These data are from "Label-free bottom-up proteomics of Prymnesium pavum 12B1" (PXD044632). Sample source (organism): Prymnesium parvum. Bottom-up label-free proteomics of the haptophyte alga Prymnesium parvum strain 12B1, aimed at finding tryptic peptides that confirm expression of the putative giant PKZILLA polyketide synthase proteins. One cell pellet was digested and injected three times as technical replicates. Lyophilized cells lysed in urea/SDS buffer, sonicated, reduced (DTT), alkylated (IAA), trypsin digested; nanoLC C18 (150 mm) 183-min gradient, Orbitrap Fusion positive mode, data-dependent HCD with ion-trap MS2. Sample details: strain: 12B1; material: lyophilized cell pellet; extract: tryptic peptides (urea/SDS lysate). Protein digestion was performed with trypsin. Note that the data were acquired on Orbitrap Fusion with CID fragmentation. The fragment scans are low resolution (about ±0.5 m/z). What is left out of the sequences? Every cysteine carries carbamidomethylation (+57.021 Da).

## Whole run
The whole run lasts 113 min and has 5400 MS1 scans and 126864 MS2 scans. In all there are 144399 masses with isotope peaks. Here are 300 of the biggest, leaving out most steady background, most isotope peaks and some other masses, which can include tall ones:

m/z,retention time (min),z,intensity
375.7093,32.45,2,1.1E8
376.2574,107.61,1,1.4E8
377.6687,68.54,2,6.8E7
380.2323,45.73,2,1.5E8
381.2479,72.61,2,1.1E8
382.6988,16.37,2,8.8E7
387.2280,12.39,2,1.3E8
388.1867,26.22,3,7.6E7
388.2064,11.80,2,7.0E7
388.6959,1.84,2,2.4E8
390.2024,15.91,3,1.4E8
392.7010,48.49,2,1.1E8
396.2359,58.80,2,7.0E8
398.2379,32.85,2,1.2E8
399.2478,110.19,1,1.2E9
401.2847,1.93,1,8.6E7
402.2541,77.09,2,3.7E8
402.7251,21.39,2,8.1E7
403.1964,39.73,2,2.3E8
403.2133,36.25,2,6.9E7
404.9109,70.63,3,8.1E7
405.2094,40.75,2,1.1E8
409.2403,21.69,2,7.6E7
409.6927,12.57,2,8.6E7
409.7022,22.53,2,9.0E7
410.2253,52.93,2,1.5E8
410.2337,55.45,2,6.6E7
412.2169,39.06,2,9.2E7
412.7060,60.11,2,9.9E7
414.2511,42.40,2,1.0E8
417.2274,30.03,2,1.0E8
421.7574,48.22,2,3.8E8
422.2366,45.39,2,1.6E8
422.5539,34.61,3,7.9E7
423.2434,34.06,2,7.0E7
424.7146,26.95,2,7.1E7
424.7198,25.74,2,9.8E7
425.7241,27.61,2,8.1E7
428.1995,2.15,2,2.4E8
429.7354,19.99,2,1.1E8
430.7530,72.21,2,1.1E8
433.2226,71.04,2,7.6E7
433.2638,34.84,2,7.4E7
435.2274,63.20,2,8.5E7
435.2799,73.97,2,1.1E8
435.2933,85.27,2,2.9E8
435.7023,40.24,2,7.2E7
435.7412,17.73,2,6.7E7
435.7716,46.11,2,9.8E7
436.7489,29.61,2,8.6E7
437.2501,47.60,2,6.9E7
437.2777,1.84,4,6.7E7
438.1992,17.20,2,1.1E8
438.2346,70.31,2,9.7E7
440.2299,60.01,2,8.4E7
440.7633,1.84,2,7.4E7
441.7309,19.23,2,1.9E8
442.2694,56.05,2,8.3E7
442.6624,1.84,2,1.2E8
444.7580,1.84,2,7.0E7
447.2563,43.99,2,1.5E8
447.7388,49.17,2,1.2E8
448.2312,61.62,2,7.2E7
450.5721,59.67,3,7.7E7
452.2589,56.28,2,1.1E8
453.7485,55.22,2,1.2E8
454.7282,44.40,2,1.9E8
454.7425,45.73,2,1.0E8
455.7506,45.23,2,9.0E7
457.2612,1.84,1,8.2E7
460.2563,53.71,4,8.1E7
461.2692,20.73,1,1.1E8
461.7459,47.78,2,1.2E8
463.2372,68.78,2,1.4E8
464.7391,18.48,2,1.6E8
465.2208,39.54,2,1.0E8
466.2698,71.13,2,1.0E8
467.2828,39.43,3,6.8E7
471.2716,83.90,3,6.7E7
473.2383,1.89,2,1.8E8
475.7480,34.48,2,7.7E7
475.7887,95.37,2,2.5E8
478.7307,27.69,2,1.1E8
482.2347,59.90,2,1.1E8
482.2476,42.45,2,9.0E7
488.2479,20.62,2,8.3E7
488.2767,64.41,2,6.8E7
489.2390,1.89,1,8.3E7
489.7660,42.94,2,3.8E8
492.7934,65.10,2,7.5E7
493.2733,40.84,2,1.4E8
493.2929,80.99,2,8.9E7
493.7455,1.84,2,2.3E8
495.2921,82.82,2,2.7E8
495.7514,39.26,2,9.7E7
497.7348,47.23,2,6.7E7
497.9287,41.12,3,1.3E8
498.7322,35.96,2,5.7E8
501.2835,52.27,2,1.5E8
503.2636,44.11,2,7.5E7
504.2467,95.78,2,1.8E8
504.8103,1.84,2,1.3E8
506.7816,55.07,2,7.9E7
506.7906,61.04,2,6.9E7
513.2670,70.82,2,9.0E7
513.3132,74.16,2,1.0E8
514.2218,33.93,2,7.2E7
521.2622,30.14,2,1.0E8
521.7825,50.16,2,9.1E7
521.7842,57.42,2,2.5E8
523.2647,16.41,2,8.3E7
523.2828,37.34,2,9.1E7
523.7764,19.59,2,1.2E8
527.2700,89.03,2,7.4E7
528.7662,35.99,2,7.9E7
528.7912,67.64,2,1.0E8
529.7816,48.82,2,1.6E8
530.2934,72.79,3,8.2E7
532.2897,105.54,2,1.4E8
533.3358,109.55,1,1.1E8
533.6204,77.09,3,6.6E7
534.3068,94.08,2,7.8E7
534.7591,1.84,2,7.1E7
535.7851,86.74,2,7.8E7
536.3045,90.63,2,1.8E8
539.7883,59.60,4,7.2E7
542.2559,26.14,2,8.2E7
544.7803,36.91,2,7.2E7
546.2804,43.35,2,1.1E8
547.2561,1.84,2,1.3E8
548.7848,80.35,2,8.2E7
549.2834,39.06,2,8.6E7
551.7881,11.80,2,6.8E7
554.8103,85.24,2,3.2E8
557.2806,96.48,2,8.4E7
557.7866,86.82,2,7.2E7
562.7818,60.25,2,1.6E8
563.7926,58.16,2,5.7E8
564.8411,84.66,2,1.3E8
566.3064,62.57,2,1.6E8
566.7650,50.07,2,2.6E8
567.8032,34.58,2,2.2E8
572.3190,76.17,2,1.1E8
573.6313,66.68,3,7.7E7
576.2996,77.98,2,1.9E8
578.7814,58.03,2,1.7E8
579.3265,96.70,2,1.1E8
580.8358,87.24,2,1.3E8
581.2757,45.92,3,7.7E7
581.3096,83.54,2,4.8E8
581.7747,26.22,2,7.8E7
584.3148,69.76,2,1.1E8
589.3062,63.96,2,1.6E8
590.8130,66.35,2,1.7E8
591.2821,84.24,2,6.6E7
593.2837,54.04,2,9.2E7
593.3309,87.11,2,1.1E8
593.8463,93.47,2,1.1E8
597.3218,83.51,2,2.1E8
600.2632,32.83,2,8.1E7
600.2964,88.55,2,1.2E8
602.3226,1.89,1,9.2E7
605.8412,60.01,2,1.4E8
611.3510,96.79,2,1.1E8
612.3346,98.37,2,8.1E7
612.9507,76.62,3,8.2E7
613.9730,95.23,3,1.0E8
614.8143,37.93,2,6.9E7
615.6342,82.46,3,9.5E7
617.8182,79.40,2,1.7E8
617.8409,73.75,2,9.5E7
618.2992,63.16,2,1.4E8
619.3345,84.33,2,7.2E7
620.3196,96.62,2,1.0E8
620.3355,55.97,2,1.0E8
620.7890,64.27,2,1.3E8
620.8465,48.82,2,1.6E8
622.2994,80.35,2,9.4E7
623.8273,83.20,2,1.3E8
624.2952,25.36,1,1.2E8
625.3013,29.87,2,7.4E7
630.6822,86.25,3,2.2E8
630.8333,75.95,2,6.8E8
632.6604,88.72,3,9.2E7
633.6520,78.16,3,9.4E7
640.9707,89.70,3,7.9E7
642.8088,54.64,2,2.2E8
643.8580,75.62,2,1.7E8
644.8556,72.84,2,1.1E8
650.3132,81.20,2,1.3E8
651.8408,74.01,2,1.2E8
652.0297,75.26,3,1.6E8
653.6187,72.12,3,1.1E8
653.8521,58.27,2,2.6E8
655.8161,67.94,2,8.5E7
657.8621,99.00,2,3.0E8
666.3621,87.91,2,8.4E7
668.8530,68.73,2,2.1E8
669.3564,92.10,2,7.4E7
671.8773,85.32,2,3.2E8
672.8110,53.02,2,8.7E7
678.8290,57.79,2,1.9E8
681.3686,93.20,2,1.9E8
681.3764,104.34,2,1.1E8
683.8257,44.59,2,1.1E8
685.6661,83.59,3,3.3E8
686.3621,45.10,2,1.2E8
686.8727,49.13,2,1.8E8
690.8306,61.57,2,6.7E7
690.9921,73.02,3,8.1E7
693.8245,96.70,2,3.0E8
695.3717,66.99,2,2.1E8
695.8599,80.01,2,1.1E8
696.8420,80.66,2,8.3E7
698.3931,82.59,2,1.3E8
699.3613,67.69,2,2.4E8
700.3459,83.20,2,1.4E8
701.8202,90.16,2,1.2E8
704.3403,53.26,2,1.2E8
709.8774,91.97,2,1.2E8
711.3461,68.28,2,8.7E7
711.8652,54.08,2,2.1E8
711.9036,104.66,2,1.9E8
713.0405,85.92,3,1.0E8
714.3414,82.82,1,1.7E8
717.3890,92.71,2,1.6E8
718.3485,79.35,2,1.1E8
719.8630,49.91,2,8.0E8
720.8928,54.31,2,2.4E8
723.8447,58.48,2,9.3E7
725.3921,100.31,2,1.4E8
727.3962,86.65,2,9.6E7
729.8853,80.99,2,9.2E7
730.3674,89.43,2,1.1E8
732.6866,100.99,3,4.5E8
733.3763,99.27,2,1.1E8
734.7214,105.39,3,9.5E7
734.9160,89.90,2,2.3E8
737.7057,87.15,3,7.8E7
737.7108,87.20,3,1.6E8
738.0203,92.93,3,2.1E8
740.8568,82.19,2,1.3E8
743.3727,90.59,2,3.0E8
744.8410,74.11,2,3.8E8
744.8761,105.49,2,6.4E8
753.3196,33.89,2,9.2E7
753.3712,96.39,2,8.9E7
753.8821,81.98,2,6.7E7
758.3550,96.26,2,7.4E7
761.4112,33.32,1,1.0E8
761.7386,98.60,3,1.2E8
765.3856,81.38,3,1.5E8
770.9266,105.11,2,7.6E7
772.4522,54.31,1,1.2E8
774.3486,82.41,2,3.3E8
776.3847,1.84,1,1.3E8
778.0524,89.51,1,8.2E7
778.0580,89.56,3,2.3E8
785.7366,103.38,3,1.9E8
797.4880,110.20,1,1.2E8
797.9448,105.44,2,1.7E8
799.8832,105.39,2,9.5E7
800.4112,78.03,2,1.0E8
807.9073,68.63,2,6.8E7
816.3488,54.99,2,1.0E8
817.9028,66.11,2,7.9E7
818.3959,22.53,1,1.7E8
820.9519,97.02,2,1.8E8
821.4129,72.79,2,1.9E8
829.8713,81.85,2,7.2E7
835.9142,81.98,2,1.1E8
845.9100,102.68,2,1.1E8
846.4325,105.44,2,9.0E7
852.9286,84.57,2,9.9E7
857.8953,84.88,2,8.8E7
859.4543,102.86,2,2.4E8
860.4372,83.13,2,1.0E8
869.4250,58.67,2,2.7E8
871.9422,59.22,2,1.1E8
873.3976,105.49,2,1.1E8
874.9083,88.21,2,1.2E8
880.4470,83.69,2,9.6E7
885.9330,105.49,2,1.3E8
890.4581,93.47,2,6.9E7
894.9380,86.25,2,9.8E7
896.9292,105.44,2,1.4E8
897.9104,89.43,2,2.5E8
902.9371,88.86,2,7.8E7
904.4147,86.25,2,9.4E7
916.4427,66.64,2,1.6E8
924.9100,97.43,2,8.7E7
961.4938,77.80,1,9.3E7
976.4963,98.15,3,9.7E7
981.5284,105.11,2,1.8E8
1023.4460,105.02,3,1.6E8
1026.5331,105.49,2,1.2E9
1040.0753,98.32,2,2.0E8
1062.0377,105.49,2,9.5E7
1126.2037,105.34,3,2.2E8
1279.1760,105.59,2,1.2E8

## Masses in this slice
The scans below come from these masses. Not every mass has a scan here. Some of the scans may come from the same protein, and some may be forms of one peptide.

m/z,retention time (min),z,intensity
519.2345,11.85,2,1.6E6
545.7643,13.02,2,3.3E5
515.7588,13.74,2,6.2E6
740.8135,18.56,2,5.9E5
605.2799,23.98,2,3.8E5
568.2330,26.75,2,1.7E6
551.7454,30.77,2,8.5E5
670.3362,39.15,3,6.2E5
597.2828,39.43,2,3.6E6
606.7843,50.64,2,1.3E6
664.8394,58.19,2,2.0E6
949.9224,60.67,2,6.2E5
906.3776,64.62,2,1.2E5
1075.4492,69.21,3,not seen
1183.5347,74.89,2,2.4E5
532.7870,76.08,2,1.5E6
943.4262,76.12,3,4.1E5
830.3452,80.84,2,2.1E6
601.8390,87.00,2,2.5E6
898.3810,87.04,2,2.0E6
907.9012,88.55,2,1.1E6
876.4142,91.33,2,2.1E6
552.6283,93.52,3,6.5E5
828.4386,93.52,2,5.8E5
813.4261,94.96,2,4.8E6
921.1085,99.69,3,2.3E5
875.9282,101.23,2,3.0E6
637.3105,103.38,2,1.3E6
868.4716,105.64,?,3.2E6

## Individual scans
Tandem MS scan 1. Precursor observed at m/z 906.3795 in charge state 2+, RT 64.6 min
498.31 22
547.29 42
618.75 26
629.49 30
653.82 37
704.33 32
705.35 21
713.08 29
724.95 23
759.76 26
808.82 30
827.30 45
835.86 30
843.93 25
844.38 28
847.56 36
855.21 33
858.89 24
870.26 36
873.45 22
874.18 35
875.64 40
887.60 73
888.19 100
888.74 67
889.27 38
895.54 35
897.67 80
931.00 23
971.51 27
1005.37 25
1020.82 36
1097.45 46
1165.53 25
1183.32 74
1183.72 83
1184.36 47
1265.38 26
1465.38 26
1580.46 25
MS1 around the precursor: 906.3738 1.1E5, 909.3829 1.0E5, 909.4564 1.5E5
What each peak is: y5 547.29 | y11 1183.72 | b6 629.49 | b12 1265.38 | y11-H2O 1165.53 | b5-H2O 498.31 | p-H2O++ 897.67
Call: DAEEAISEM(+15.99)DGTSLDGR
Confidence: strong
Source protein: RRM domain-containing protein (AB1Y20_005383, A0AB34J6D3)

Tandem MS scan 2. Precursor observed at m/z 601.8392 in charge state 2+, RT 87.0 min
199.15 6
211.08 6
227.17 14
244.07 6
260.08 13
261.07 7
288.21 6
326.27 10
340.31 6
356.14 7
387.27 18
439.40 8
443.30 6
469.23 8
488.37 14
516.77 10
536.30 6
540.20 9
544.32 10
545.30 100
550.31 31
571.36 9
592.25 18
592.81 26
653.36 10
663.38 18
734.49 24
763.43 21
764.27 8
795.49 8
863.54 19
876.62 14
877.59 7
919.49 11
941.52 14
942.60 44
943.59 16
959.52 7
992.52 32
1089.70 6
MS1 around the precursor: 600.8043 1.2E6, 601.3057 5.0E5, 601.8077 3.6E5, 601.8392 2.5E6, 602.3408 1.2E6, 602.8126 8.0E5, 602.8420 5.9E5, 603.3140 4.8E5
What each peak is: y2 +IR 288.21 | y3 +V 387.27 | y4 +Y 550.31 | y5 +L 663.38 | y6 +A 734.49 | y7 +E 863.54 | y8 +E 992.52 | y9 +P 1089.70 | y9++ 545.30 | b2 +LP 211.08 | b3 +E 340.31 | b4 +E 469.23 | b5 +A 540.20 | b6 +L 653.36 | y9-H2O++ 536.30 | p-H2O++ 592.81
Call: LPEEALYVIR
Confidence: very strong
Source protein: Inositol oxygenase (AB1Y20_004057, A0AB34J9G8)

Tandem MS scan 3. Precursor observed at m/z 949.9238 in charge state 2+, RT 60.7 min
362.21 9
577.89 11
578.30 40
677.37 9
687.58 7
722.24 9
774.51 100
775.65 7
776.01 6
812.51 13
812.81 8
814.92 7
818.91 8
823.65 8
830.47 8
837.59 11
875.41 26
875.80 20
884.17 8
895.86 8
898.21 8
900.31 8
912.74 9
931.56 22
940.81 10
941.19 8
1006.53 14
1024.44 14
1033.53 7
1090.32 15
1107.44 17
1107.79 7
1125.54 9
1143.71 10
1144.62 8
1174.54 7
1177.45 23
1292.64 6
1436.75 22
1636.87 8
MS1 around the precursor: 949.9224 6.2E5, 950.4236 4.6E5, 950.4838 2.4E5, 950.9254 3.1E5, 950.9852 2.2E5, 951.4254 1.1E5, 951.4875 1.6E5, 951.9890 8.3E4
What each peak is: y3 +SQK 362.21 | y5 +SE 578.30 | y6 +V 677.37 | y7 +P 774.51 | y8 +T 875.41 | y10 +SA 1033.53 | y11 +G 1090.32 | y12 +S 1177.45 | y13 +D 1292.64 | y15 +GS 1436.75 | y17 +SL 1636.87 | y17++ 818.91 | b7 722.24 | b11 1024.44 | b12 +T 1125.54 | b11-H2O 1006.53 | b12-H2O 1107.44 | p-H2O++ 940.81 | y7 13C 775.65
Call: MMSLGSDSGSATPVSESQK
Confidence: very strong
Source protein: Arf-GAP domain-containing protein (AB1Y20_005368, A0AB34J429)

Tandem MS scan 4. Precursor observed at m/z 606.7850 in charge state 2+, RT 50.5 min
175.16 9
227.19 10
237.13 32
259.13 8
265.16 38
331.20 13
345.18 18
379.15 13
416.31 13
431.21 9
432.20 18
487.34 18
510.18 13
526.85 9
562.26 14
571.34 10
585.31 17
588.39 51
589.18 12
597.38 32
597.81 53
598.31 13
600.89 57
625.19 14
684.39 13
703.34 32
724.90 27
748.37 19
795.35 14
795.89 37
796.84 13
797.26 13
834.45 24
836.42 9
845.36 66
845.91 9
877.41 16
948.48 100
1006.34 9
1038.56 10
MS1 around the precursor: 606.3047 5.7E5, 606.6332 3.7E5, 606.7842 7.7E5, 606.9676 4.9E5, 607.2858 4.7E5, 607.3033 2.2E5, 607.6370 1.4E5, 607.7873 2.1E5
What each peak is: y1 +R 175.16 | y3 +AV 345.18 | y4 +A 416.31 | y5 +A 487.34 | y6 +T 588.39 | y7 +D 703.34 | y8 +M 834.45 | y9 +N 948.48 | b2 +TY 265.16 | b3 +N 379.15 | b4 +M 510.18 | b5 +D 625.19 | b7 +TA 797.26 | b10 +AAV 1038.56 | y6-NH3 571.34 | a2 237.13 | p-H2O++ 597.81
Call: TYNMDTAAAVR
Confidence: very strong
Source protein: Inositol oxygenase (AB1Y20_004057, A0AB34J9G8)

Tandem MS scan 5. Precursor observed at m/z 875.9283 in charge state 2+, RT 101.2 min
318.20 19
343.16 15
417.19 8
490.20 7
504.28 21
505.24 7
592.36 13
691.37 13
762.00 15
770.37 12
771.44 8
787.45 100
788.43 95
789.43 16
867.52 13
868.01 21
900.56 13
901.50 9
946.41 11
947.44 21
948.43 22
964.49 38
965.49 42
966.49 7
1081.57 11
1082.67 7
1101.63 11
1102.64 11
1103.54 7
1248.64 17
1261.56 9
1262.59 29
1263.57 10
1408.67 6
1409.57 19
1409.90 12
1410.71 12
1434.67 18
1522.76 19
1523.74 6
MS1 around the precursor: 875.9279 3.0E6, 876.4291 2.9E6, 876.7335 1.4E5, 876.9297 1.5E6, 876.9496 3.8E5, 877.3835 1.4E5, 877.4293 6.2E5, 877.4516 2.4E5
What each peak is: y3 +NGK 318.20 | y4 +V 417.19 | y5 +S 504.28 | y7 +PW 787.45 | y8 +L 900.56 | y10 +SN 1101.63 | y11 +C 1261.56 | y12 +F 1408.67 | b3 +TQL 343.16 | b4 +F 490.20 | b8 964.49 | y7-NH3 770.37 | b8-H2O 946.41 | b8-NH3 947.44 | y5 13C 505.24 | y7-NH3 13C 771.44 | y8 13C 901.50
Call: TQLFCSNLPWSVNGK
Confidence: very strong
Source protein: RRM domain-containing protein (AB1Y20_011505, A0AB34IIF3)

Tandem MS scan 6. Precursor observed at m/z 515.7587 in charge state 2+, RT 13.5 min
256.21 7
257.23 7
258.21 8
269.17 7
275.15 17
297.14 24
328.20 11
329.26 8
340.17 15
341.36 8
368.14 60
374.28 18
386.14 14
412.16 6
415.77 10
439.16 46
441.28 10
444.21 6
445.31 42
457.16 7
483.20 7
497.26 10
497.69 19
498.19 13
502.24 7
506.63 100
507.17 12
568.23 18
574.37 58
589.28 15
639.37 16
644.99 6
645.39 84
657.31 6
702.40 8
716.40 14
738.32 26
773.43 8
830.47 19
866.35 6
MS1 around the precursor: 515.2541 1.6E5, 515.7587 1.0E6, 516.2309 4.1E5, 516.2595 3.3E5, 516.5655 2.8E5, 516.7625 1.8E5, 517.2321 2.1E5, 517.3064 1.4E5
What each peak is: y2 +QK 275.15 | y3 +V 374.28 | y4 +A 445.31 | y5 +E 574.37 | y6 +A 645.39 | y7 +A 716.40 | y8 +G 773.43 | y9 +G 830.47 | y9++ 415.77 | b5 386.14 | b6 +A 457.16 | b8 +EA 657.31 | y2-H2O 257.23 | b4-H2O 297.14 | b5-H2O 368.14 | b6-H2O 439.16 | b7-H2O 568.23 | b8-H2O 639.37 | b9-H2O 738.32 | b10-H2O 866.35 | b3 or y2-NH3 258.21 | p-H2O++ 506.63
Call: EAGGAAEAVQK
Confidence: very strong
Source protein: RRM domain-containing protein (AB1Y20_011505, A0AB34IIF3)

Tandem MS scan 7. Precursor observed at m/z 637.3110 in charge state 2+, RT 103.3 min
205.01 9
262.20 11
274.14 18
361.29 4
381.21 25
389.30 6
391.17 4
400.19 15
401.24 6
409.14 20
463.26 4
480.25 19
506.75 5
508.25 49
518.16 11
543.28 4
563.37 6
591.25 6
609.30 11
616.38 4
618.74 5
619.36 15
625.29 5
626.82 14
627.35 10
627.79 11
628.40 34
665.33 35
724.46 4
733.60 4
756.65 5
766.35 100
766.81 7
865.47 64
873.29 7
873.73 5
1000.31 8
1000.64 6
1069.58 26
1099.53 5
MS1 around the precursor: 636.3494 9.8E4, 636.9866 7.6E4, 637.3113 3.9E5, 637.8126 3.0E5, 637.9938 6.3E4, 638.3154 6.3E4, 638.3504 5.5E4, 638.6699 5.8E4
What each peak is: y2 +VR 274.14 | y3 +D 389.30 | y4 +E 518.16 | y5 +F 665.33 | y6 +T 766.35 | y7 +V 865.47 | y8++ +F 506.75 | y9 +G 1069.58 | b2 +GF 205.01 | b3 +G 262.20 | b4 +F 409.14 | b5 +V 508.25 | b6 +T 609.30 | b9 +FED 1000.31 | b10 +V 1099.53 | b4-H2O 391.17 | b6-H2O 591.25 | a4 381.21 | a5 480.25 | p-H2O++ 628.40
Call: GFGFVTFEDVR
Confidence: very strong
Source protein: RRM domain-containing protein (AB1Y20_005383, A0AB34J6D3)

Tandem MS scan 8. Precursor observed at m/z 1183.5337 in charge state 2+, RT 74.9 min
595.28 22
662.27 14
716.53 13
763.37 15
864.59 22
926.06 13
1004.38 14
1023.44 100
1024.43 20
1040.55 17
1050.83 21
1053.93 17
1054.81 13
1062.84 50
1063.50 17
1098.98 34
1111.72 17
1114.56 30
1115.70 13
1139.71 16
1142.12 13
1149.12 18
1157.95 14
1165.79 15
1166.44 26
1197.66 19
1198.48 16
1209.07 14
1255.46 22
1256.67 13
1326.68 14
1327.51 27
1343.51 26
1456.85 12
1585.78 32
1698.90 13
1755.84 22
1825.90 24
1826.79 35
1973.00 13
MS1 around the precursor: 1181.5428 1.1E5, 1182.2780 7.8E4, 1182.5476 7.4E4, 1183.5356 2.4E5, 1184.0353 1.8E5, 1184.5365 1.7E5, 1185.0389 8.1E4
What each peak is: y7 763.37 | y11 1197.66 | y12 +E 1326.68 | y17 1825.90 | y20++ +PSN 1062.84 | b11 1040.55 | b14 +ESS 1343.51 | b7-NH3 595.28 | b16-H2O 1585.78 | y9 or b11-NH3 1023.44 | y11 13C 1198.48
Call: GNAPSNAGLEEESSPYGELSTTR
Confidence: strong
Source protein: non-specific serine/threonine protein kinase (AB1Y20_015819, A0AB34K1A5)

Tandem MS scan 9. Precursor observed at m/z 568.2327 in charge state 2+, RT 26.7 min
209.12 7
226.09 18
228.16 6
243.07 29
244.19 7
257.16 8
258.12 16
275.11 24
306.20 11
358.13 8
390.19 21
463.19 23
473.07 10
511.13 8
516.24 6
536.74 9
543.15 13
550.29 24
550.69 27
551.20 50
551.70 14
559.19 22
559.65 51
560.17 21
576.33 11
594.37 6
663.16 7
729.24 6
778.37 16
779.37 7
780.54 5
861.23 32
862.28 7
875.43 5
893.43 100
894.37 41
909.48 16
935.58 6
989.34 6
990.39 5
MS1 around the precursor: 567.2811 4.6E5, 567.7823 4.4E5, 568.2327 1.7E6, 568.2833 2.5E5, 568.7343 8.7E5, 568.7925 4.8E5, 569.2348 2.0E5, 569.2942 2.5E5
What each peak is: y2 +QK 275.11 | y3 +D 390.19 | y4 +W 576.33 | y5 +S 663.16 | y6 +D 778.37 | y7 +D 893.43 | y8++ +Q 511.13 | b2 +NQ 243.07 | b3 +D 358.13 | b4 +D 473.07 | b7 +SWD 861.23 | b8 +Q 989.34 | y2-H2O 257.16 | y2-NH3 258.12 | y7-H2O 875.43 | b2-NH3 226.09 | b5-NH3 543.15 | b6-NH3 729.24 | y6 13C 779.37 | b7 13C 862.28 | y7 13C 894.37
Call: NQDDSWDQK
Confidence: very strong
Source protein: Protein SEC13 homolog (AB1Y20_009814, A0AB34K352)

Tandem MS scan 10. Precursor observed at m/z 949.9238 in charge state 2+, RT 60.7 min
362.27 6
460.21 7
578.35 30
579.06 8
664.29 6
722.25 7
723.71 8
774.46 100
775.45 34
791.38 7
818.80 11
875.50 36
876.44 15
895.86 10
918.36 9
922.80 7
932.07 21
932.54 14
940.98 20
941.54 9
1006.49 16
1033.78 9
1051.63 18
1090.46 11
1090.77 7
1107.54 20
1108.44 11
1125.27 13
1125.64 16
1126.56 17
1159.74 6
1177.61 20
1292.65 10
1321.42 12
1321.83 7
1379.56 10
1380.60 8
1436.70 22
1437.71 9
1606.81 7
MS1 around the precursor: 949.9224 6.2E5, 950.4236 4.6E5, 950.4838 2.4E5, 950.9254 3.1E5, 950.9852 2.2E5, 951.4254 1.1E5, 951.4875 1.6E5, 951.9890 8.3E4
Same precursor as scan 3 and at about the same time. The peaks in common include scan 3's y7, y8, y10, y11, y12, y13, y15 and y17++.
What each peak is: y3 +SQK 362.27 | y5 +SE 578.35 | y7 +PV 774.46 | y8 +T 875.50 | y10 +SA 1033.78 | y11 +G 1090.46 | y12 +S 1177.61 | y13 +D 1292.65 | y14 +S 1379.56 | y15 +G 1436.70 | y17++ +SL 818.80 | b7 722.25 | b12 1125.64 | b14 +PV 1321.42 | y12-H2O 1159.74 | b8-H2O 791.38 | b11-H2O 1006.49 | b12-H2O 1107.54 | b17-H2O 1606.81 | p-H2O++ 940.98 | y7 13C 775.45 | y8 13C 876.44 | b12-H2O 13C 1108.44 | y14 13C 1380.60 | y15 13C 1437.71
Call: MMSLGSDSGSATPVSESQK
Confidence: very strong
Source protein: Arf-GAP domain-containing protein (AB1Y20_005368, A0AB34J429)

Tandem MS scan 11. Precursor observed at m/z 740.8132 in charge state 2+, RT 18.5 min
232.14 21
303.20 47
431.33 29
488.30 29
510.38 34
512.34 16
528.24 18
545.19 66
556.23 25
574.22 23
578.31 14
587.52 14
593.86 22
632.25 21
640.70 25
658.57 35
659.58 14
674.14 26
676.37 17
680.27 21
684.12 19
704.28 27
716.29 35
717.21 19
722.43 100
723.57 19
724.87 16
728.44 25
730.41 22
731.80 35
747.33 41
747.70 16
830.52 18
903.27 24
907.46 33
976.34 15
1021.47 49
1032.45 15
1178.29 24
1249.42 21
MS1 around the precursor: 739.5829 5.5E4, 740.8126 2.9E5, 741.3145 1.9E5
What each peak is: y2 +GR 232.14 | y3 +A 303.20 | y4 +Q 431.33 | y5 +G 488.30 | y6 +G 545.19 | y8 +TT 747.33 | y9 +C 907.46 | y10 +N 1021.47 | y12++ +MQ 640.70 | y13++ +A 676.37 | b5 574.22 | b12 1249.42 | y6-NH3 528.24 | y8-NH3 730.41 | b5-H2O 556.23 | b6-H2O 716.29 | b9-NH3 976.34 | b10-H2O 1032.45 | p-H2O++ 731.80
Call: EAMQNCTTGGQAGR
Confidence: very strong
Source protein: non-specific serine/threonine protein kinase (AB1Y20_015819, A0AB34K1A5)

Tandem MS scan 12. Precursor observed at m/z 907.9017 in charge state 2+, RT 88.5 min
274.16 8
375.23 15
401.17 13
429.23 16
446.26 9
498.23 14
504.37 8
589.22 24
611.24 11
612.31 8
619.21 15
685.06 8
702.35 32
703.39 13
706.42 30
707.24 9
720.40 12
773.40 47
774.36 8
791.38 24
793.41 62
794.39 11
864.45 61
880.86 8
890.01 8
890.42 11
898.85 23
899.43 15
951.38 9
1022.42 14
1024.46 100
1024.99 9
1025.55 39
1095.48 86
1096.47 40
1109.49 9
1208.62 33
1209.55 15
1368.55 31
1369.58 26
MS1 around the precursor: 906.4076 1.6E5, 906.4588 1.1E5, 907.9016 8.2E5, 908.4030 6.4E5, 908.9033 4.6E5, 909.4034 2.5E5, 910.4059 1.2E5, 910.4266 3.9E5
What each peak is: y2 +VR 274.16 | y3 +T 375.23 | y4 +E 504.37 | y5 +D 619.21 | y6 +S 706.42 | y7 +S 793.41 | y8 +A 864.45 | y9 +C 1024.46 | y10 +A 1095.48 | y11 +L 1208.62 | y12 +C 1368.55 | y12++ 685.06 | b6 720.40 | b7 +A 791.38 | b8 +C 951.38 | b9 +A 1022.42 | b10 +S 1109.49 | b4-H2O 429.23 | b5-H2O 589.22 | b6-H2O 702.35 | b7-H2O 773.40 | p-H2O++ 898.85 | b6-H2O 13C 703.39 | y6 13C 707.24 | y7 13C 794.39 | y10 13C 1096.47 | y11 13C 1209.55 | y12 13C 1369.58
Call: EFGLCLACASSDETVR
Confidence: very strong
Source protein: Protein SEC13 homolog (AB1Y20_009814, A0AB34K352)

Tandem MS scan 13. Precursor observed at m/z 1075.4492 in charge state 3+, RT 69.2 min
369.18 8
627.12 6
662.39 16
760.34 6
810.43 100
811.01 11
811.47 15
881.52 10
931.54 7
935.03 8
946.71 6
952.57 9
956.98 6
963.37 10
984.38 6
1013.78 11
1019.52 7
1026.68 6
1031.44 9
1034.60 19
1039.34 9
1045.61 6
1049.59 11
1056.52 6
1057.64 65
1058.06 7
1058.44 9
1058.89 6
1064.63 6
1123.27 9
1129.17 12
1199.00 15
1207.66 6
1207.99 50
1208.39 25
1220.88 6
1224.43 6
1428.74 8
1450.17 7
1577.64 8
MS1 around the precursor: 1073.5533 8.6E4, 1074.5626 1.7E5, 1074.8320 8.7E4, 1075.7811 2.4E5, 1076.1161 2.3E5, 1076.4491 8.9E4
What each peak is: y8 810.43 | y9 +A 881.52 | y10 +A 952.57 | y11 +S 1039.34 | b23++ 1207.99 | b23-H2O++ 1199.00
Call: SSPPAHADELDADEEFEDDDSAAP(+15.99)GPSSPPR
Confidence: very weak
Source protein: Arf-GAP domain-containing protein (AB1Y20_005368, A0AB34J429), if the peptide is right

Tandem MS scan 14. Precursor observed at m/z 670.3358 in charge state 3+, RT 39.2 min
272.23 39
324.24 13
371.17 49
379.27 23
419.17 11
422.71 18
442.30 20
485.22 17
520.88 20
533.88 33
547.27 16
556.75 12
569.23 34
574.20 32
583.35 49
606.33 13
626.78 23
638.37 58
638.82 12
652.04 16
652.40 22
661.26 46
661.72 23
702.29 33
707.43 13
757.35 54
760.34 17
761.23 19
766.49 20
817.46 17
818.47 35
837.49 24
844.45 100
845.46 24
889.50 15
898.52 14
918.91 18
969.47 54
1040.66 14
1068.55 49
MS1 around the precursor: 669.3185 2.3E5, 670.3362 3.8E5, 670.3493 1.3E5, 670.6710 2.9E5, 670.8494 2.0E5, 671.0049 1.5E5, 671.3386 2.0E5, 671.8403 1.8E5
What each peak is: y4 419.17 | y6 +GA 547.27 | y8 +PL 757.35 | y8++ 379.27 | y9 +S 844.45 | y9++ 422.71 | y11 +PV 1040.66 | y11++ 520.88 | y16++ 761.23 | y20++ 918.91 | b11++ 485.22 | b12++ +P 533.88 | b13++ +V 583.35 | b14++ +S 626.78 | b17++ +PLG 760.34 | b10-H2O 837.49 | b11 or y21++ 969.47 | y9 13C 845.46
Call: ATASSAAAHSNPVSPLGASANK
Confidence: strong
Source protein: Arf-GAP domain-containing protein (AB1Y20_005368, A0AB34J429)

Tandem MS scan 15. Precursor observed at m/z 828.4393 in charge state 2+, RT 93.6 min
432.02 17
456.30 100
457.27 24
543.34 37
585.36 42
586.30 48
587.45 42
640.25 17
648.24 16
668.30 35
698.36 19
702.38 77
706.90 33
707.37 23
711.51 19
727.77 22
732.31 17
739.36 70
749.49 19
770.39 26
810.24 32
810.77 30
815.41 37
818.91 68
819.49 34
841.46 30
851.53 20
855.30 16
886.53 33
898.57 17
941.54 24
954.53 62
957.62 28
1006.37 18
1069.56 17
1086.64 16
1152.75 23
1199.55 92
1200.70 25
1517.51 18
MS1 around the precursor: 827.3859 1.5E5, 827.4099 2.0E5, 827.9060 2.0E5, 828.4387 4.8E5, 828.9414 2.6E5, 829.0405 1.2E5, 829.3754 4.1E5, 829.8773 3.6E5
What each peak is: y6 702.38 | y7 +L 815.41 | y8 +A 886.53 | y9 +A 957.62 | b9 770.39 | b10 +A 841.46 | b11 +L 954.53 | b12 +D 1069.56 | p-H2O++ 819.49
Call: LAATAAEAAALDPALMR
Confidence: strong
Source protein: Cytochrome b561 domain-containing protein (AB1Y20_017200, A0AB34IB31)

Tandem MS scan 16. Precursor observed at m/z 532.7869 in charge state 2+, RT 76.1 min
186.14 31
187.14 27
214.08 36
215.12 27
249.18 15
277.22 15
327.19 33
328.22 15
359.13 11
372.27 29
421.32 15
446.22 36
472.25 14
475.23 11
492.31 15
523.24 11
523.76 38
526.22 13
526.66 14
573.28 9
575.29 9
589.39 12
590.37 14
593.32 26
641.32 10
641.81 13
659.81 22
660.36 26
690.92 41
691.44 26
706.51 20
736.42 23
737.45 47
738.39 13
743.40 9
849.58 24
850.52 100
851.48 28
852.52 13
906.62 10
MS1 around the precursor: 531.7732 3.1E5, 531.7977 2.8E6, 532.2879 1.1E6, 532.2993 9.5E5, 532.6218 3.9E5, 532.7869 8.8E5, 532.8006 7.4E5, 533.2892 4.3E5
What each peak is: y3 +FVR 421.32 | y4 +A 492.31 | y5 +T 593.32 | y6 +L 706.51 | y8 +AE 906.62 | b4 359.13 | b5 +L 472.25 | b6 +T 573.28 | p-H2O++ 523.76
Call: SAAELTAFVR
Confidence: strong
Source protein: Arf-GAP domain-containing protein (AB1Y20_005368, A0AB34J429)

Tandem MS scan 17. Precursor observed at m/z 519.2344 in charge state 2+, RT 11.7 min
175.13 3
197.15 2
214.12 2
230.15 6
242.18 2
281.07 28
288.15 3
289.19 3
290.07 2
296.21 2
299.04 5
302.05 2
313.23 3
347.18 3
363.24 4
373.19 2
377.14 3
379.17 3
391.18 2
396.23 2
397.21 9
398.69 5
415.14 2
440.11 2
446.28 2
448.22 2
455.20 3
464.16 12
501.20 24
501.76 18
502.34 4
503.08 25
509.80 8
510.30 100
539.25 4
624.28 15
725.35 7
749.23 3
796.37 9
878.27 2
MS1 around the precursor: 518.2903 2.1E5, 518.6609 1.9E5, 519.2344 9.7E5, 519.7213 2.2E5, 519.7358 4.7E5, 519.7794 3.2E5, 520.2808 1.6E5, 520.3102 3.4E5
What each peak is: y1 +R 175.13 | y3 +SD 377.14 | y4 +S 464.16 | y5 +C 624.28 | y6 +T 725.35 | y6++ 363.24 | y7 +A 796.37 | y7++ 398.69 | y8++ +L 455.20 | b2 +QL 242.18 | b3 +A 313.23 | b3-NH3 296.21 | b4-H2O 396.23 | b4-NH3 397.21 | a2 214.12 | p-H2O++ 510.30
Call: QLATCSSDR
Confidence: very strong
Source protein: Protein SEC13 homolog (AB1Y20_009814, A0AB34K352)

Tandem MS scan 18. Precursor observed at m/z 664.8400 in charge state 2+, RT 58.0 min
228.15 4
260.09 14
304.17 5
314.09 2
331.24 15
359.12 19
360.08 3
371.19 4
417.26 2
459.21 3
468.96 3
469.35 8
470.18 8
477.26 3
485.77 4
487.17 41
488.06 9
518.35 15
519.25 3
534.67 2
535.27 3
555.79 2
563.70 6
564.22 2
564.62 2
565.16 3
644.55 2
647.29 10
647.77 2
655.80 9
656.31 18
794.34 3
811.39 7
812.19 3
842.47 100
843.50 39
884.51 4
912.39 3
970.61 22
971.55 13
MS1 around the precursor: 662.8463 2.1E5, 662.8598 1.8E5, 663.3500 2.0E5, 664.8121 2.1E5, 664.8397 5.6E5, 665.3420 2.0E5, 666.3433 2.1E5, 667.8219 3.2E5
What each peak is: y2 +ER 304.17 | y3 +L 417.26 | y4 +T 518.35 | y7 +PNI 842.47 | y8 +Q 970.61 | y8++ 485.77 | y9++ +V 535.27 | b3 +SGD 260.09 | b4 +V 359.12 | b5 +Q 487.17 | b8 +PNI 811.39 | b9 +T 912.39 | b5-H2O 469.35 | b5-NH3 470.18 | b8-NH3 794.34 | a4 331.24 | a5 459.21 | a9 884.51 | p-H2O++ 655.80 | b4 13C 360.08 | b5 13C 488.06 | y4 13C 519.25 | b8 13C 812.19 | y7 13C 843.50 | y8 13C 971.55
Call: SGDVQPNITLER
Confidence: very strong
Source protein: Inositol oxygenase (AB1Y20_004057, A0AB34J9G8)

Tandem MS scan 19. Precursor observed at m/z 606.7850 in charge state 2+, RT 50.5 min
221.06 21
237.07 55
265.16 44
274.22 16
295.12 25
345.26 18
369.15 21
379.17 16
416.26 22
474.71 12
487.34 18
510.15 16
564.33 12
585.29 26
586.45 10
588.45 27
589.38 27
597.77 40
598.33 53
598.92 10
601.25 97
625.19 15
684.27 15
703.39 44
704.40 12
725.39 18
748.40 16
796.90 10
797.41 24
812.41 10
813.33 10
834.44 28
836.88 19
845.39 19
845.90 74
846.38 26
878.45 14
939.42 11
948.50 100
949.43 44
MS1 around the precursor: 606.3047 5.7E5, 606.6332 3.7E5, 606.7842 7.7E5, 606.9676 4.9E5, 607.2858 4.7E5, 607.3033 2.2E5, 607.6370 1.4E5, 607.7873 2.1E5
The same precursor as scan 4 and at about the same time. The peaks in common include that scan's b7, y3, y4, y5, y6, y7, y8 and y9.
What each peak is: y2 +VR 274.22 | y3 +A 345.26 | y4 +A 416.26 | y5 +A 487.34 | y6 +T 588.45 | y7 +D 703.39 | y8 +M 834.44 | y9 +N 948.50 | y9++ 474.71 | b2 +TY 265.16 | b3 +N 379.17 | b4 +M 510.15 | b5 +D 625.19 | b7 +TA 797.41 | b9 +AA 939.42 | a2 237.07 | p-H2O++ 597.77 | y7 13C 704.40 | y9 13C 949.43
Call: TYNMDTAAAVR
Confidence: very strong
Source protein: Inositol oxygenase (AB1Y20_004057, A0AB34J9G8)

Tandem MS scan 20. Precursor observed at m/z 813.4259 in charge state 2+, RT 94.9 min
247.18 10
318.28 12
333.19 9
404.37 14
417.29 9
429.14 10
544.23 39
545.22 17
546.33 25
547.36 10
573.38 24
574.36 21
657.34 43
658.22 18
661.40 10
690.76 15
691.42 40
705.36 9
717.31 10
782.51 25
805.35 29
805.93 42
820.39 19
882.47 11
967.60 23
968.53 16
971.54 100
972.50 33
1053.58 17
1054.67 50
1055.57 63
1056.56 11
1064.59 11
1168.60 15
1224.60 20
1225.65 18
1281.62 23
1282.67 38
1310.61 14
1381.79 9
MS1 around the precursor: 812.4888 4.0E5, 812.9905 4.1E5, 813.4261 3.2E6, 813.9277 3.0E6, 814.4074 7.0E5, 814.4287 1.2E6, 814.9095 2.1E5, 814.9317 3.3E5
What each peak is: y3 +SVK 333.19 | y4 +A 404.37 | y10 1053.58 | y14++ 690.76 | b2 +VF 247.18 | b6 573.38 | a3 318.28
Call: VFVGGLSFDSNVASVK
Confidence: strong
Source protein: RRM domain-containing protein (AB1Y20_005383, A0AB34J6D3)

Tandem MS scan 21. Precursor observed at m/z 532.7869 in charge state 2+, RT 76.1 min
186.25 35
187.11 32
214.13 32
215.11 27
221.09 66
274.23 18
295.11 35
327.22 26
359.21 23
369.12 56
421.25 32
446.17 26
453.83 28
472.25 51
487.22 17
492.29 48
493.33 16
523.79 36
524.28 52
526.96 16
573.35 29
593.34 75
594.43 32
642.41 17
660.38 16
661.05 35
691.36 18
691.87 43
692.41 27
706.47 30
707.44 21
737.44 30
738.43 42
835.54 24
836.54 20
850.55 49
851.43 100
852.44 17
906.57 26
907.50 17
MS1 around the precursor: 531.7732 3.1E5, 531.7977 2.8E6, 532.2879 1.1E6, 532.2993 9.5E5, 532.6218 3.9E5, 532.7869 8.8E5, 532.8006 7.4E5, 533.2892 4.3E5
Same precursor as scan 16 and at about the same time. The peaks in common include that scan's b4, b5, b6, y3, y4, y5, y6 and y8.
What each peak is: y2 +VR 274.23 | y3 +F 421.25 | y4 +A 492.29 | y5 +T 593.34 | y6 +L 706.47 | y7 +E 835.54 | y8 +A 906.57 | y8++ 453.83 | b4 359.21 | b5 +L 472.25 | b6 +T 573.35 | p-H2O++ 523.79 | y4 13C 493.33 | y5 13C 594.43 | y8 13C 907.50
Call: SAAELTAFVR
Confidence: very strong
Source protein: Arf-GAP domain-containing protein (AB1Y20_005368, A0AB34J429)

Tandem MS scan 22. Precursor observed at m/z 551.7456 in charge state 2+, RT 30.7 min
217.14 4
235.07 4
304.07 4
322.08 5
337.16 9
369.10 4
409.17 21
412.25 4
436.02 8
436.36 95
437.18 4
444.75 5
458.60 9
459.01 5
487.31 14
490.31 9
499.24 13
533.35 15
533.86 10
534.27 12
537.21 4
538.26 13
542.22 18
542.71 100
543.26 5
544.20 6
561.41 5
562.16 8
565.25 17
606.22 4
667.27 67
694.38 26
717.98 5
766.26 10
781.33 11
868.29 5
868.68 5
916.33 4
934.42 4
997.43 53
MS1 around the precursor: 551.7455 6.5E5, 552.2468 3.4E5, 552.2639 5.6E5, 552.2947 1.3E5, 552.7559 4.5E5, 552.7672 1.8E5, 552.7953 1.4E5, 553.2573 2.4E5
What each peak is: y2 +ES 235.07 | y3 +S 322.08 | y4 +S 409.17 | y5 +E 538.26 | y6 +E 667.27 | y7 +V 766.26 | y9 +PA 934.42 | b4 337.16 | b5 +V 436.36 | b6 +E 565.25 | b7 +E 694.38 | b8 +S 781.33 | b9 +S 868.29 | b10 +E 997.43 | y2-H2O 217.14 | y3-H2O 304.07 | y9-H2O 916.33 | a6 537.21 | p-H2O++ 542.71 | b5 13C 437.18
Call: APPAVEESSES
Confidence: very strong
Source protein: RRM domain-containing protein (AB1Y20_011505, A0AB34IIF3)

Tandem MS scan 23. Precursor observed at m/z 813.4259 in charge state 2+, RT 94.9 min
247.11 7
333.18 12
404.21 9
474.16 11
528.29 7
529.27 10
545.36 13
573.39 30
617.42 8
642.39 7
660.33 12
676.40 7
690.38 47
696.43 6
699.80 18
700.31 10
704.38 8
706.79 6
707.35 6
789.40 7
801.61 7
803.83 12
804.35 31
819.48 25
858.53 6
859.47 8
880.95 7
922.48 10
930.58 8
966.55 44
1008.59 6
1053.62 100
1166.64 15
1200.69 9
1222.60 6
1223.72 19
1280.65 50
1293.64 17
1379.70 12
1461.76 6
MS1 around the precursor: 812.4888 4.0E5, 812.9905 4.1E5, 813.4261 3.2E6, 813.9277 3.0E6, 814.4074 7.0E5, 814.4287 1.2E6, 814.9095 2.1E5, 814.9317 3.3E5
The same precursor as scan 20 and at about the same time. Shared peaks include that scan's b2, b6, y3, y4, y10 and y14++.
What each peak is: y3 +SVK 333.18 | y4 +A 404.21 | y6 +NV 617.42 | y7 +S 704.38 | y8 +D 819.48 | y9 +F 966.55 | y10 +S 1053.62 | y11 +L 1166.64 | y12 +G 1223.72 | y13 +G 1280.65 | y14 +V 1379.70 | y14++ 690.38 | b2 +VF 247.11 | b6 573.39 | b7 +S 660.33 | b9 +FD 922.48 | b12 +SNV 1222.60 | b13 +A 1293.64 | b7-H2O 642.39 | b8-H2O 789.40 | b15-H2O 1461.76 | a6 545.36 | p-H2O++ 804.35
Call: VFVGGLSFDSNVASVK
Confidence: very strong
Source protein: RRM domain-containing protein (AB1Y20_005383, A0AB34J6D3)

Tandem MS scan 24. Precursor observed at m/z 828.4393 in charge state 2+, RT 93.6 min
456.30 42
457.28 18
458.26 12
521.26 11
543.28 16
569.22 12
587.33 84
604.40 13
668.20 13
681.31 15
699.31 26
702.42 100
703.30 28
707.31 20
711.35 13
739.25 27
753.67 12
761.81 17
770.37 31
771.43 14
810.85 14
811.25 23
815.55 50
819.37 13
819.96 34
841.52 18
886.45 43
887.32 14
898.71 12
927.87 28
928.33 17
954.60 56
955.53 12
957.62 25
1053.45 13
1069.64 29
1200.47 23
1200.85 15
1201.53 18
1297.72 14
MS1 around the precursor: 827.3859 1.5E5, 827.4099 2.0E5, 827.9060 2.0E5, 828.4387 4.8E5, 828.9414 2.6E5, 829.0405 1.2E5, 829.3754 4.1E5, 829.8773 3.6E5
The same precursor as scan 15 and at about the same time. The peaks in common include scan 15's b9, b10, b11, b12, y6, y7, y8 and y9.
What each peak is: y5 587.33 | y6 +D 702.42 | y7 +L 815.55 | y8 +A 886.45 | y9 +A 957.62 | b8 699.31 | b9 +A 770.37 | b10 +A 841.52 | b11 +L 954.60 | b12 +D 1069.64 | p-H2O++ 819.37 | y6 13C 703.30 | b9 13C 771.43 | y8 13C 887.32 | b11 13C 955.53
Call: LAATAAEAAALDPALMR
Confidence: strong
Source protein: Cytochrome b561 domain-containing protein (AB1Y20_017200, A0AB34IB31)

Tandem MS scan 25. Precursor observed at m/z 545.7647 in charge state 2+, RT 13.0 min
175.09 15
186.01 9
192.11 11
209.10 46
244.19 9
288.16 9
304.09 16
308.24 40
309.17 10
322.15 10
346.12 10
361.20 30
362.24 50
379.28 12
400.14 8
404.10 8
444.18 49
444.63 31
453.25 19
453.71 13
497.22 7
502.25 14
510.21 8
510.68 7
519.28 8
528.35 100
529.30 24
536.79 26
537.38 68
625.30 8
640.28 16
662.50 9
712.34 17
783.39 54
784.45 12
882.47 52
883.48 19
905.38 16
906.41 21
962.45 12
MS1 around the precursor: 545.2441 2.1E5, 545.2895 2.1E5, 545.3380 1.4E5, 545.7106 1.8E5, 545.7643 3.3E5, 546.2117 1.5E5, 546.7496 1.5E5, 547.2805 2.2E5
What each peak is: y1 +R 175.09 | y2 +E 304.09 | y5 +AYS 625.30 | y6 +S 712.34 | y7 +A 783.39 | y8 +V 882.47 | y9++ +H 510.21 | b2 +AH 209.10 | b3 +V 308.24 | b4 +A 379.28 | b2-NH3 192.11 | b4-H2O 361.20 | b6-H2O 519.28 | p-H2O++ 536.79 | y7 13C 784.45 | y8 13C 883.48
Call: AHVASAYSER
Confidence: very strong
Source protein: Arf-GAP domain-containing protein (AB1Y20_005368, A0AB34J429)

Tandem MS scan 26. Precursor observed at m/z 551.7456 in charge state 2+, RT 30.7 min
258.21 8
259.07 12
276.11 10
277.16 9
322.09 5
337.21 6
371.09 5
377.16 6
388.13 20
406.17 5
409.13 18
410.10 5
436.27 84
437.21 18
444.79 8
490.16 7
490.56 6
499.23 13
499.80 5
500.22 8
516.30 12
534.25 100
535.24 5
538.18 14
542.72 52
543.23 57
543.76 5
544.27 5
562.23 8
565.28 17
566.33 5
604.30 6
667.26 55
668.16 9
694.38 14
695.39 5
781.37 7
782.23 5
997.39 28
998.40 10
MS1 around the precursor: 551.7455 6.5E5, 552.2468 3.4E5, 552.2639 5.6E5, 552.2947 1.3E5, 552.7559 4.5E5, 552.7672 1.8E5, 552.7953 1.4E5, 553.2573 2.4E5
Same precursor as scan 22 and at about the same time. Recurring here: scan 22's b6, b7, b8, b10, y3, y4, y5 and y6.
What each peak is: y3 +SES 322.09 | y4 +S 409.13 | y5 +E 538.18 | y6 +E 667.26 | b4 337.21 | b5 +V 436.27 | b6 +E 565.28 | b7 +E 694.38 | b8 +S 781.37 | b10 +SE 997.39 | p-H2O++ 543.23 | y4 13C 410.10 | b5 13C 437.21 | b6 13C 566.33 | y6 13C 668.16 | b7 13C 695.39 | b10 13C 998.40
Call: APPAVEESSES
Confidence: very strong
Source protein: RRM domain-containing protein (AB1Y20_011505, A0AB34IIF3)

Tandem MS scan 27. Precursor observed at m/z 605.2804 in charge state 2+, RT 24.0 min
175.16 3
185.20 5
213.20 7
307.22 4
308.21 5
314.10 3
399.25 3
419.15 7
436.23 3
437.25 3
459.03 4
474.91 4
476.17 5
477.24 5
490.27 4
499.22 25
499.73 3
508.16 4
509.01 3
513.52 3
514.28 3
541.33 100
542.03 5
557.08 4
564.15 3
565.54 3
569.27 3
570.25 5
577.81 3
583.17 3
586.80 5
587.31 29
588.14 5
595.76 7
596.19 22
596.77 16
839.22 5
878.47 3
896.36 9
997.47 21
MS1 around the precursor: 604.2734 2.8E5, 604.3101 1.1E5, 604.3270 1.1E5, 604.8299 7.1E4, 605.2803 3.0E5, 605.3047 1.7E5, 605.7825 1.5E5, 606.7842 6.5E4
What each peak is: y7 839.22 | y8 +G 896.36 | y9 +T 997.47 | y9++ 499.22 | b2 +LV 213.20 | b3 +T 314.10 | y8-H2O 878.47 | b6-H2O 570.25 | a2 185.20 | p-H2O++ 596.19
Call: LVTGGCDNM(+15.99)VK
Confidence: strong
Source protein: Protein SEC13 homolog (AB1Y20_009814, A0AB34K352)

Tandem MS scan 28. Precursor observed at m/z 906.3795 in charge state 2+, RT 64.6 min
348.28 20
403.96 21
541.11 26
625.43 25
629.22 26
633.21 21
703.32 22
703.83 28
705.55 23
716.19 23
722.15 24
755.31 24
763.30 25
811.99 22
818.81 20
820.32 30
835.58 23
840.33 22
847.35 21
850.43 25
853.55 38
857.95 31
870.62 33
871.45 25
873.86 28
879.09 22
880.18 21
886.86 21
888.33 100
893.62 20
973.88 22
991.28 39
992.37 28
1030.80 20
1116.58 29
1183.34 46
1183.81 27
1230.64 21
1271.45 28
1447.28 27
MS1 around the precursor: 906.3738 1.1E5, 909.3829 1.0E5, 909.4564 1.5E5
What each peak is: y7 705.55 | y8 +D 820.32 | y11 +SEM(+15.99) 1183.34 | b6 629.22 | b7 +S 716.19
Call: DAEEAISEM(+15.99)DGTSLDGR
Confidence: strong
Source protein: RRM domain-containing protein (AB1Y20_005383, A0AB34J6D3)

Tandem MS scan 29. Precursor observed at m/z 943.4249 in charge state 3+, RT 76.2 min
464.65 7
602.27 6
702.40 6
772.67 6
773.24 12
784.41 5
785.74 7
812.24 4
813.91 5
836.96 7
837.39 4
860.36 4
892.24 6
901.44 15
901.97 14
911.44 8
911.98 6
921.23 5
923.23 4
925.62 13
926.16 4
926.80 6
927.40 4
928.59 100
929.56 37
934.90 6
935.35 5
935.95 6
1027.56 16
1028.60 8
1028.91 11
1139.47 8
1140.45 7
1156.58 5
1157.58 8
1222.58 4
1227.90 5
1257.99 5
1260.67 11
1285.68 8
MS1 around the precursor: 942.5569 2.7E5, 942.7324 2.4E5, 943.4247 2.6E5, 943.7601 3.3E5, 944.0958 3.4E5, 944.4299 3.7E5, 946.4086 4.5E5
What each peak is: y6 702.40 | y8 +PE 928.59 | y9 +V 1027.56 | y10 +E 1156.58 | y15++ 813.91 | y20++ 1028.91 | y22++ +EE 1157.58 | b8 773.24 | b18++ 836.96 | b19++ +E 901.44 | y8-NH3 911.44 | b9-H2O 812.24 | y8 13C 929.56
Call: GGEAAEEEGEGGERGEGAEVPELTLAER
Confidence: strong
Source protein: Arf-GAP domain-containing protein (AB1Y20_005368, A0AB34J429)

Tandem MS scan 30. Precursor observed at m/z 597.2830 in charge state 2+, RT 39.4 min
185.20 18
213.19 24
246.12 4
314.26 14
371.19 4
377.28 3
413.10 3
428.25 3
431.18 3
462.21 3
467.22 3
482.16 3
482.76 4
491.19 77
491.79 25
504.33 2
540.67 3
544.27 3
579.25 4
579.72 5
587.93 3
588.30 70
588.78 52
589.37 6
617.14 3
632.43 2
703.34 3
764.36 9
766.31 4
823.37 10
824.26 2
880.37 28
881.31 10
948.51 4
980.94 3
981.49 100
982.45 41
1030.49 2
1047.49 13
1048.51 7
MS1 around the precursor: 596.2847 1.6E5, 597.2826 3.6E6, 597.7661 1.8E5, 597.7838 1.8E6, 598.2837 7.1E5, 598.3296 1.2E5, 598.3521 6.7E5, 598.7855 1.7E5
Relative to scan 27, the neutral mass is about 15.99 Da lighter. The peaks in common include that scan's b2 and b3. Moved by the same mass: that scan's y7 to 823.37, y8 to 880.37, y9 to 981.49.
What each peak is: y2 +VK 246.12 | y3 +M 377.28 | y6 +CDN 766.31 | y7 +G 823.37 | y8 +G 880.37 | y9 +T 981.49 | b2 +LV 213.19 | b3 +T 314.26 | b4 +G 371.19 | b5 +G 428.25 | b7 +CD 703.34 | b9 +NM 948.51 | b10 +V 1047.49 | b10-NH3 1030.49 | a2 185.20 | y4 or y9++ 491.19 | p-H2O++ 588.78 | y7 13C 824.26 | y8 13C 881.31 | y9 13C 982.45 | b10 13C 1048.51
Call: LVTGGCDNMVK
Confidence: very strong
Source protein: Protein SEC13 homolog (AB1Y20_009814, A0AB34K352)

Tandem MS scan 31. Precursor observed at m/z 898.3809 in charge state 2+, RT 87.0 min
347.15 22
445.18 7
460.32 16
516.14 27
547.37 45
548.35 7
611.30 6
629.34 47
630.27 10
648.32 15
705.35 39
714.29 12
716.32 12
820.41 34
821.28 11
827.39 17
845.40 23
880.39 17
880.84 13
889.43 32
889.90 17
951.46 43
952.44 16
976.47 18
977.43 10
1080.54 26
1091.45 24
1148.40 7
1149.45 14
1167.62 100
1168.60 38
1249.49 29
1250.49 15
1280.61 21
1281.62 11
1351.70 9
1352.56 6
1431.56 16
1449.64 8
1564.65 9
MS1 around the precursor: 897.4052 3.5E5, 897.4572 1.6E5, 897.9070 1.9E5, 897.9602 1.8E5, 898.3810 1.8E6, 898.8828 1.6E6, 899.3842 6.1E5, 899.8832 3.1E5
Relative to scan 1, this peptide measures about 16.00 Da lighter. The peaks in common include scan 1's b6 and y5. Shifted by that mass: scan 1's b12 to 1249.49, y11 to 1167.62.
What each peak is: y3 +DGR 347.15 | y4 +L 460.32 | y5 +S 547.37 | y6 +T 648.32 | y7 +G 705.35 | y8 +D 820.41 | y9 +M 951.46 | y10 +E 1080.54 | y11 +S 1167.62 | y12 +I 1280.61 | y13 +A 1351.70 | b4 445.18 | b5 +A 516.14 | b6 +I 629.34 | b7 +S 716.32 | b8 +E 845.40 | b9 +M 976.47 | b10 +D 1091.45 | b11 +G 1148.40 | b12 +T 1249.49 | b14 +SL 1449.64 | b15 +D 1564.65 | y11-H2O 1149.45 | b6-H2O 611.30 | b8-H2O 827.39 | b14-H2O 1431.56 | p-H2O++ 889.43 | y5 13C 548.35 | b6 13C 630.27 | y8 13C 821.28 | y9 13C 952.44 | b9 13C 977.43 | y11 13C 1168.60 | b12 13C 1250.49 | y12 13C 1281.62 | y13 13C 1352.56
Call: DAEEAISEMDGTSLDGR
Confidence: very strong
Source protein: RRM domain-containing protein (AB1Y20_005383, A0AB34J6D3)

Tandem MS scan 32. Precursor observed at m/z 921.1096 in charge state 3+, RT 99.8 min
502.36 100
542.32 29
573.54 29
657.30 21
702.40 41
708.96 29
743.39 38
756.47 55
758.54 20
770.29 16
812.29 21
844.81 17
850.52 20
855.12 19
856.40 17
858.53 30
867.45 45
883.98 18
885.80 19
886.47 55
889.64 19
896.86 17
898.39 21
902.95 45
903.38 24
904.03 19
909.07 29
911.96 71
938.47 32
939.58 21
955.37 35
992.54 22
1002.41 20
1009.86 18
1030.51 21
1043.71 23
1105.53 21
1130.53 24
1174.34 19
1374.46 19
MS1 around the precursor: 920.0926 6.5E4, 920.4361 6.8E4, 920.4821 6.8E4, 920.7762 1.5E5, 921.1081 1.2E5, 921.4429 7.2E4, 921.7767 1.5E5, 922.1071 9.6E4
What each peak is: y4 502.36 | y6 +EA 702.40 | y8 +GV 858.53 | y10 +SG 1002.41 | y19++ 938.47 | b6 542.32 | b9 +SWA 886.47 | b14++ 657.30 | b17++ +DM(+15.99)L 844.81 | b22++ 1030.51 | b24++ +EA 1130.53
Call: TGVNAVSWAPATTGDM(+15.99)LASGGVEAPVMR
Confidence: strong
Source protein: Protein SEC13 homolog (AB1Y20_009814, A0AB34K352)

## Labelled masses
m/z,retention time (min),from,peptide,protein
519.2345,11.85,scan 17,QLATCSSDR,Protein SEC13 homolog (A0AB34K352)
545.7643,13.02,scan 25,AHVASAYSER,Arf-GAP domain-containing protein (A0AB34J429)
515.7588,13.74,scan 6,EAGGAAEAVQK,RRM domain-containing protein (A0AB34IIF3)
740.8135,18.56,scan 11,EAMQNCTTGGQAGR,non-specific serine/threonine protein kinase (A0AB34K1A5)
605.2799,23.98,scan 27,LVTGGCDNM(+15.99)VK,Protein SEC13 homolog (A0AB34K352)
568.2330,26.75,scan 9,NQDDSWDQK,Protein SEC13 homolog (A0AB34K352)
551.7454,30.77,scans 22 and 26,APPAVEESSES,RRM domain-containing protein (A0AB34IIF3)
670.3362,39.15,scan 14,ATASSAAAHSNPVSPLGASANK,Arf-GAP domain-containing protein (A0AB34J429)
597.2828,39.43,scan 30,LVTGGCDNMVK,Protein SEC13 homolog (A0AB34K352)
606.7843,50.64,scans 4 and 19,TYNMDTAAAVR,Inositol oxygenase (A0AB34J9G8)
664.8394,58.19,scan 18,SGDVQPNITLER,Inositol oxygenase (A0AB34J9G8)
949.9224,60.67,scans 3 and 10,MMSLGSDSGSATPVSESQK,Arf-GAP domain-containing protein (A0AB34J429)
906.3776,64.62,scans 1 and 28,DAEEAISEM(+15.99)DGTSLDGR,RRM domain-containing protein (A0AB34J6D3)
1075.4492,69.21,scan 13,SSPPAHADELDADEEFEDDDSAAP(+15.99)GPSSPPR (only a guess),"Arf-GAP domain-containing protein (A0AB34J429), if the peptide is right"
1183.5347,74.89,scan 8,GNAPSNAGLEEESSPYGELSTTR,non-specific serine/threonine protein kinase (A0AB34K1A5)
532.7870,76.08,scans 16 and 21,SAAELTAFVR,Arf-GAP domain-containing protein (A0AB34J429)
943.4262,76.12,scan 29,GGEAAEEEGEGGERGEGAEVPELTLAER,Arf-GAP domain-containing protein (A0AB34J429)
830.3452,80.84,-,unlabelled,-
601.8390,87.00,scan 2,LPEEALYVIR,Inositol oxygenase (A0AB34J9G8)
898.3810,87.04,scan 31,DAEEAISEMDGTSLDGR,RRM domain-containing protein (A0AB34J6D3)
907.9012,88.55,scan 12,EFGLCLACASSDETVR,Protein SEC13 homolog (A0AB34K352)
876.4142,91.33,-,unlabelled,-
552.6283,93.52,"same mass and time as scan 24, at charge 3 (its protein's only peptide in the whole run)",LAATAAEAAALDPALMR,Cytochrome b561 domain-containing protein (A0AB34IB31) (rests on one peptide)
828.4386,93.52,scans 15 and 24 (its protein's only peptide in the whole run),LAATAAEAAALDPALMR,Cytochrome b561 domain-containing protein (A0AB34IB31) (rests on one peptide)
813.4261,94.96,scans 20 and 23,VFVGGLSFDSNVASVK,RRM domain-containing protein (A0AB34J6D3)
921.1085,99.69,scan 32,TGVNAVSWAPATTGDM(+15.99)LASGGVEAPVMR,Protein SEC13 homolog (A0AB34K352)
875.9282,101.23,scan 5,TQLFCSNLPWSVNGK,RRM domain-containing protein (A0AB34IIF3)
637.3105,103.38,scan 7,GFGFVTFEDVR,RRM domain-containing protein (A0AB34J6D3)
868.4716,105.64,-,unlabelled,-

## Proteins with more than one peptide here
- Scans 1, 7, 20, 23, 28 and 31: 3 peptides of RRM domain-containing protein (AB1Y20_005383, A0AB34J6D3). These scans cover residues 28-43 and 68-95 of its 187 residues.
- Scans 2, 4, 18 and 19: 3 peptides of Inositol oxygenase (AB1Y20_004057, A0AB34J9G8). These scans cover residues 284-295, 341-351 and 525-534 of its 604 residues.
- Scans 3, 10, 14, 16, 21, 25 and 29: 5 peptides of Arf-GAP domain-containing protein (AB1Y20_005368, A0AB34J429). These scans cover residues 212-239, 278-287, 324-333, 460-481 and 488-506 of its 685 residues. Scan 13 may belong here too.
- Scans 5, 6, 22 and 26: 3 peptides of RRM domain-containing protein (AB1Y20_011505, A0AB34IIF3). These scans cover residues 18-32, 66-76 and 201-211 of its 211 residues.
- Scans 8 and 11: 2 peptides of non-specific serine/threonine protein kinase (AB1Y20_015819, A0AB34K1A5). These scans cover residues 410-432 and 497-510 of its 601 residues.
- Scans 9, 12, 17, 27, 30 and 32: 5 peptides of Protein SEC13 homolog (AB1Y20_009814, A0AB34K352). These scans cover residues 50-58, 140-155, 160-168 and 176-214 of its 331 residues.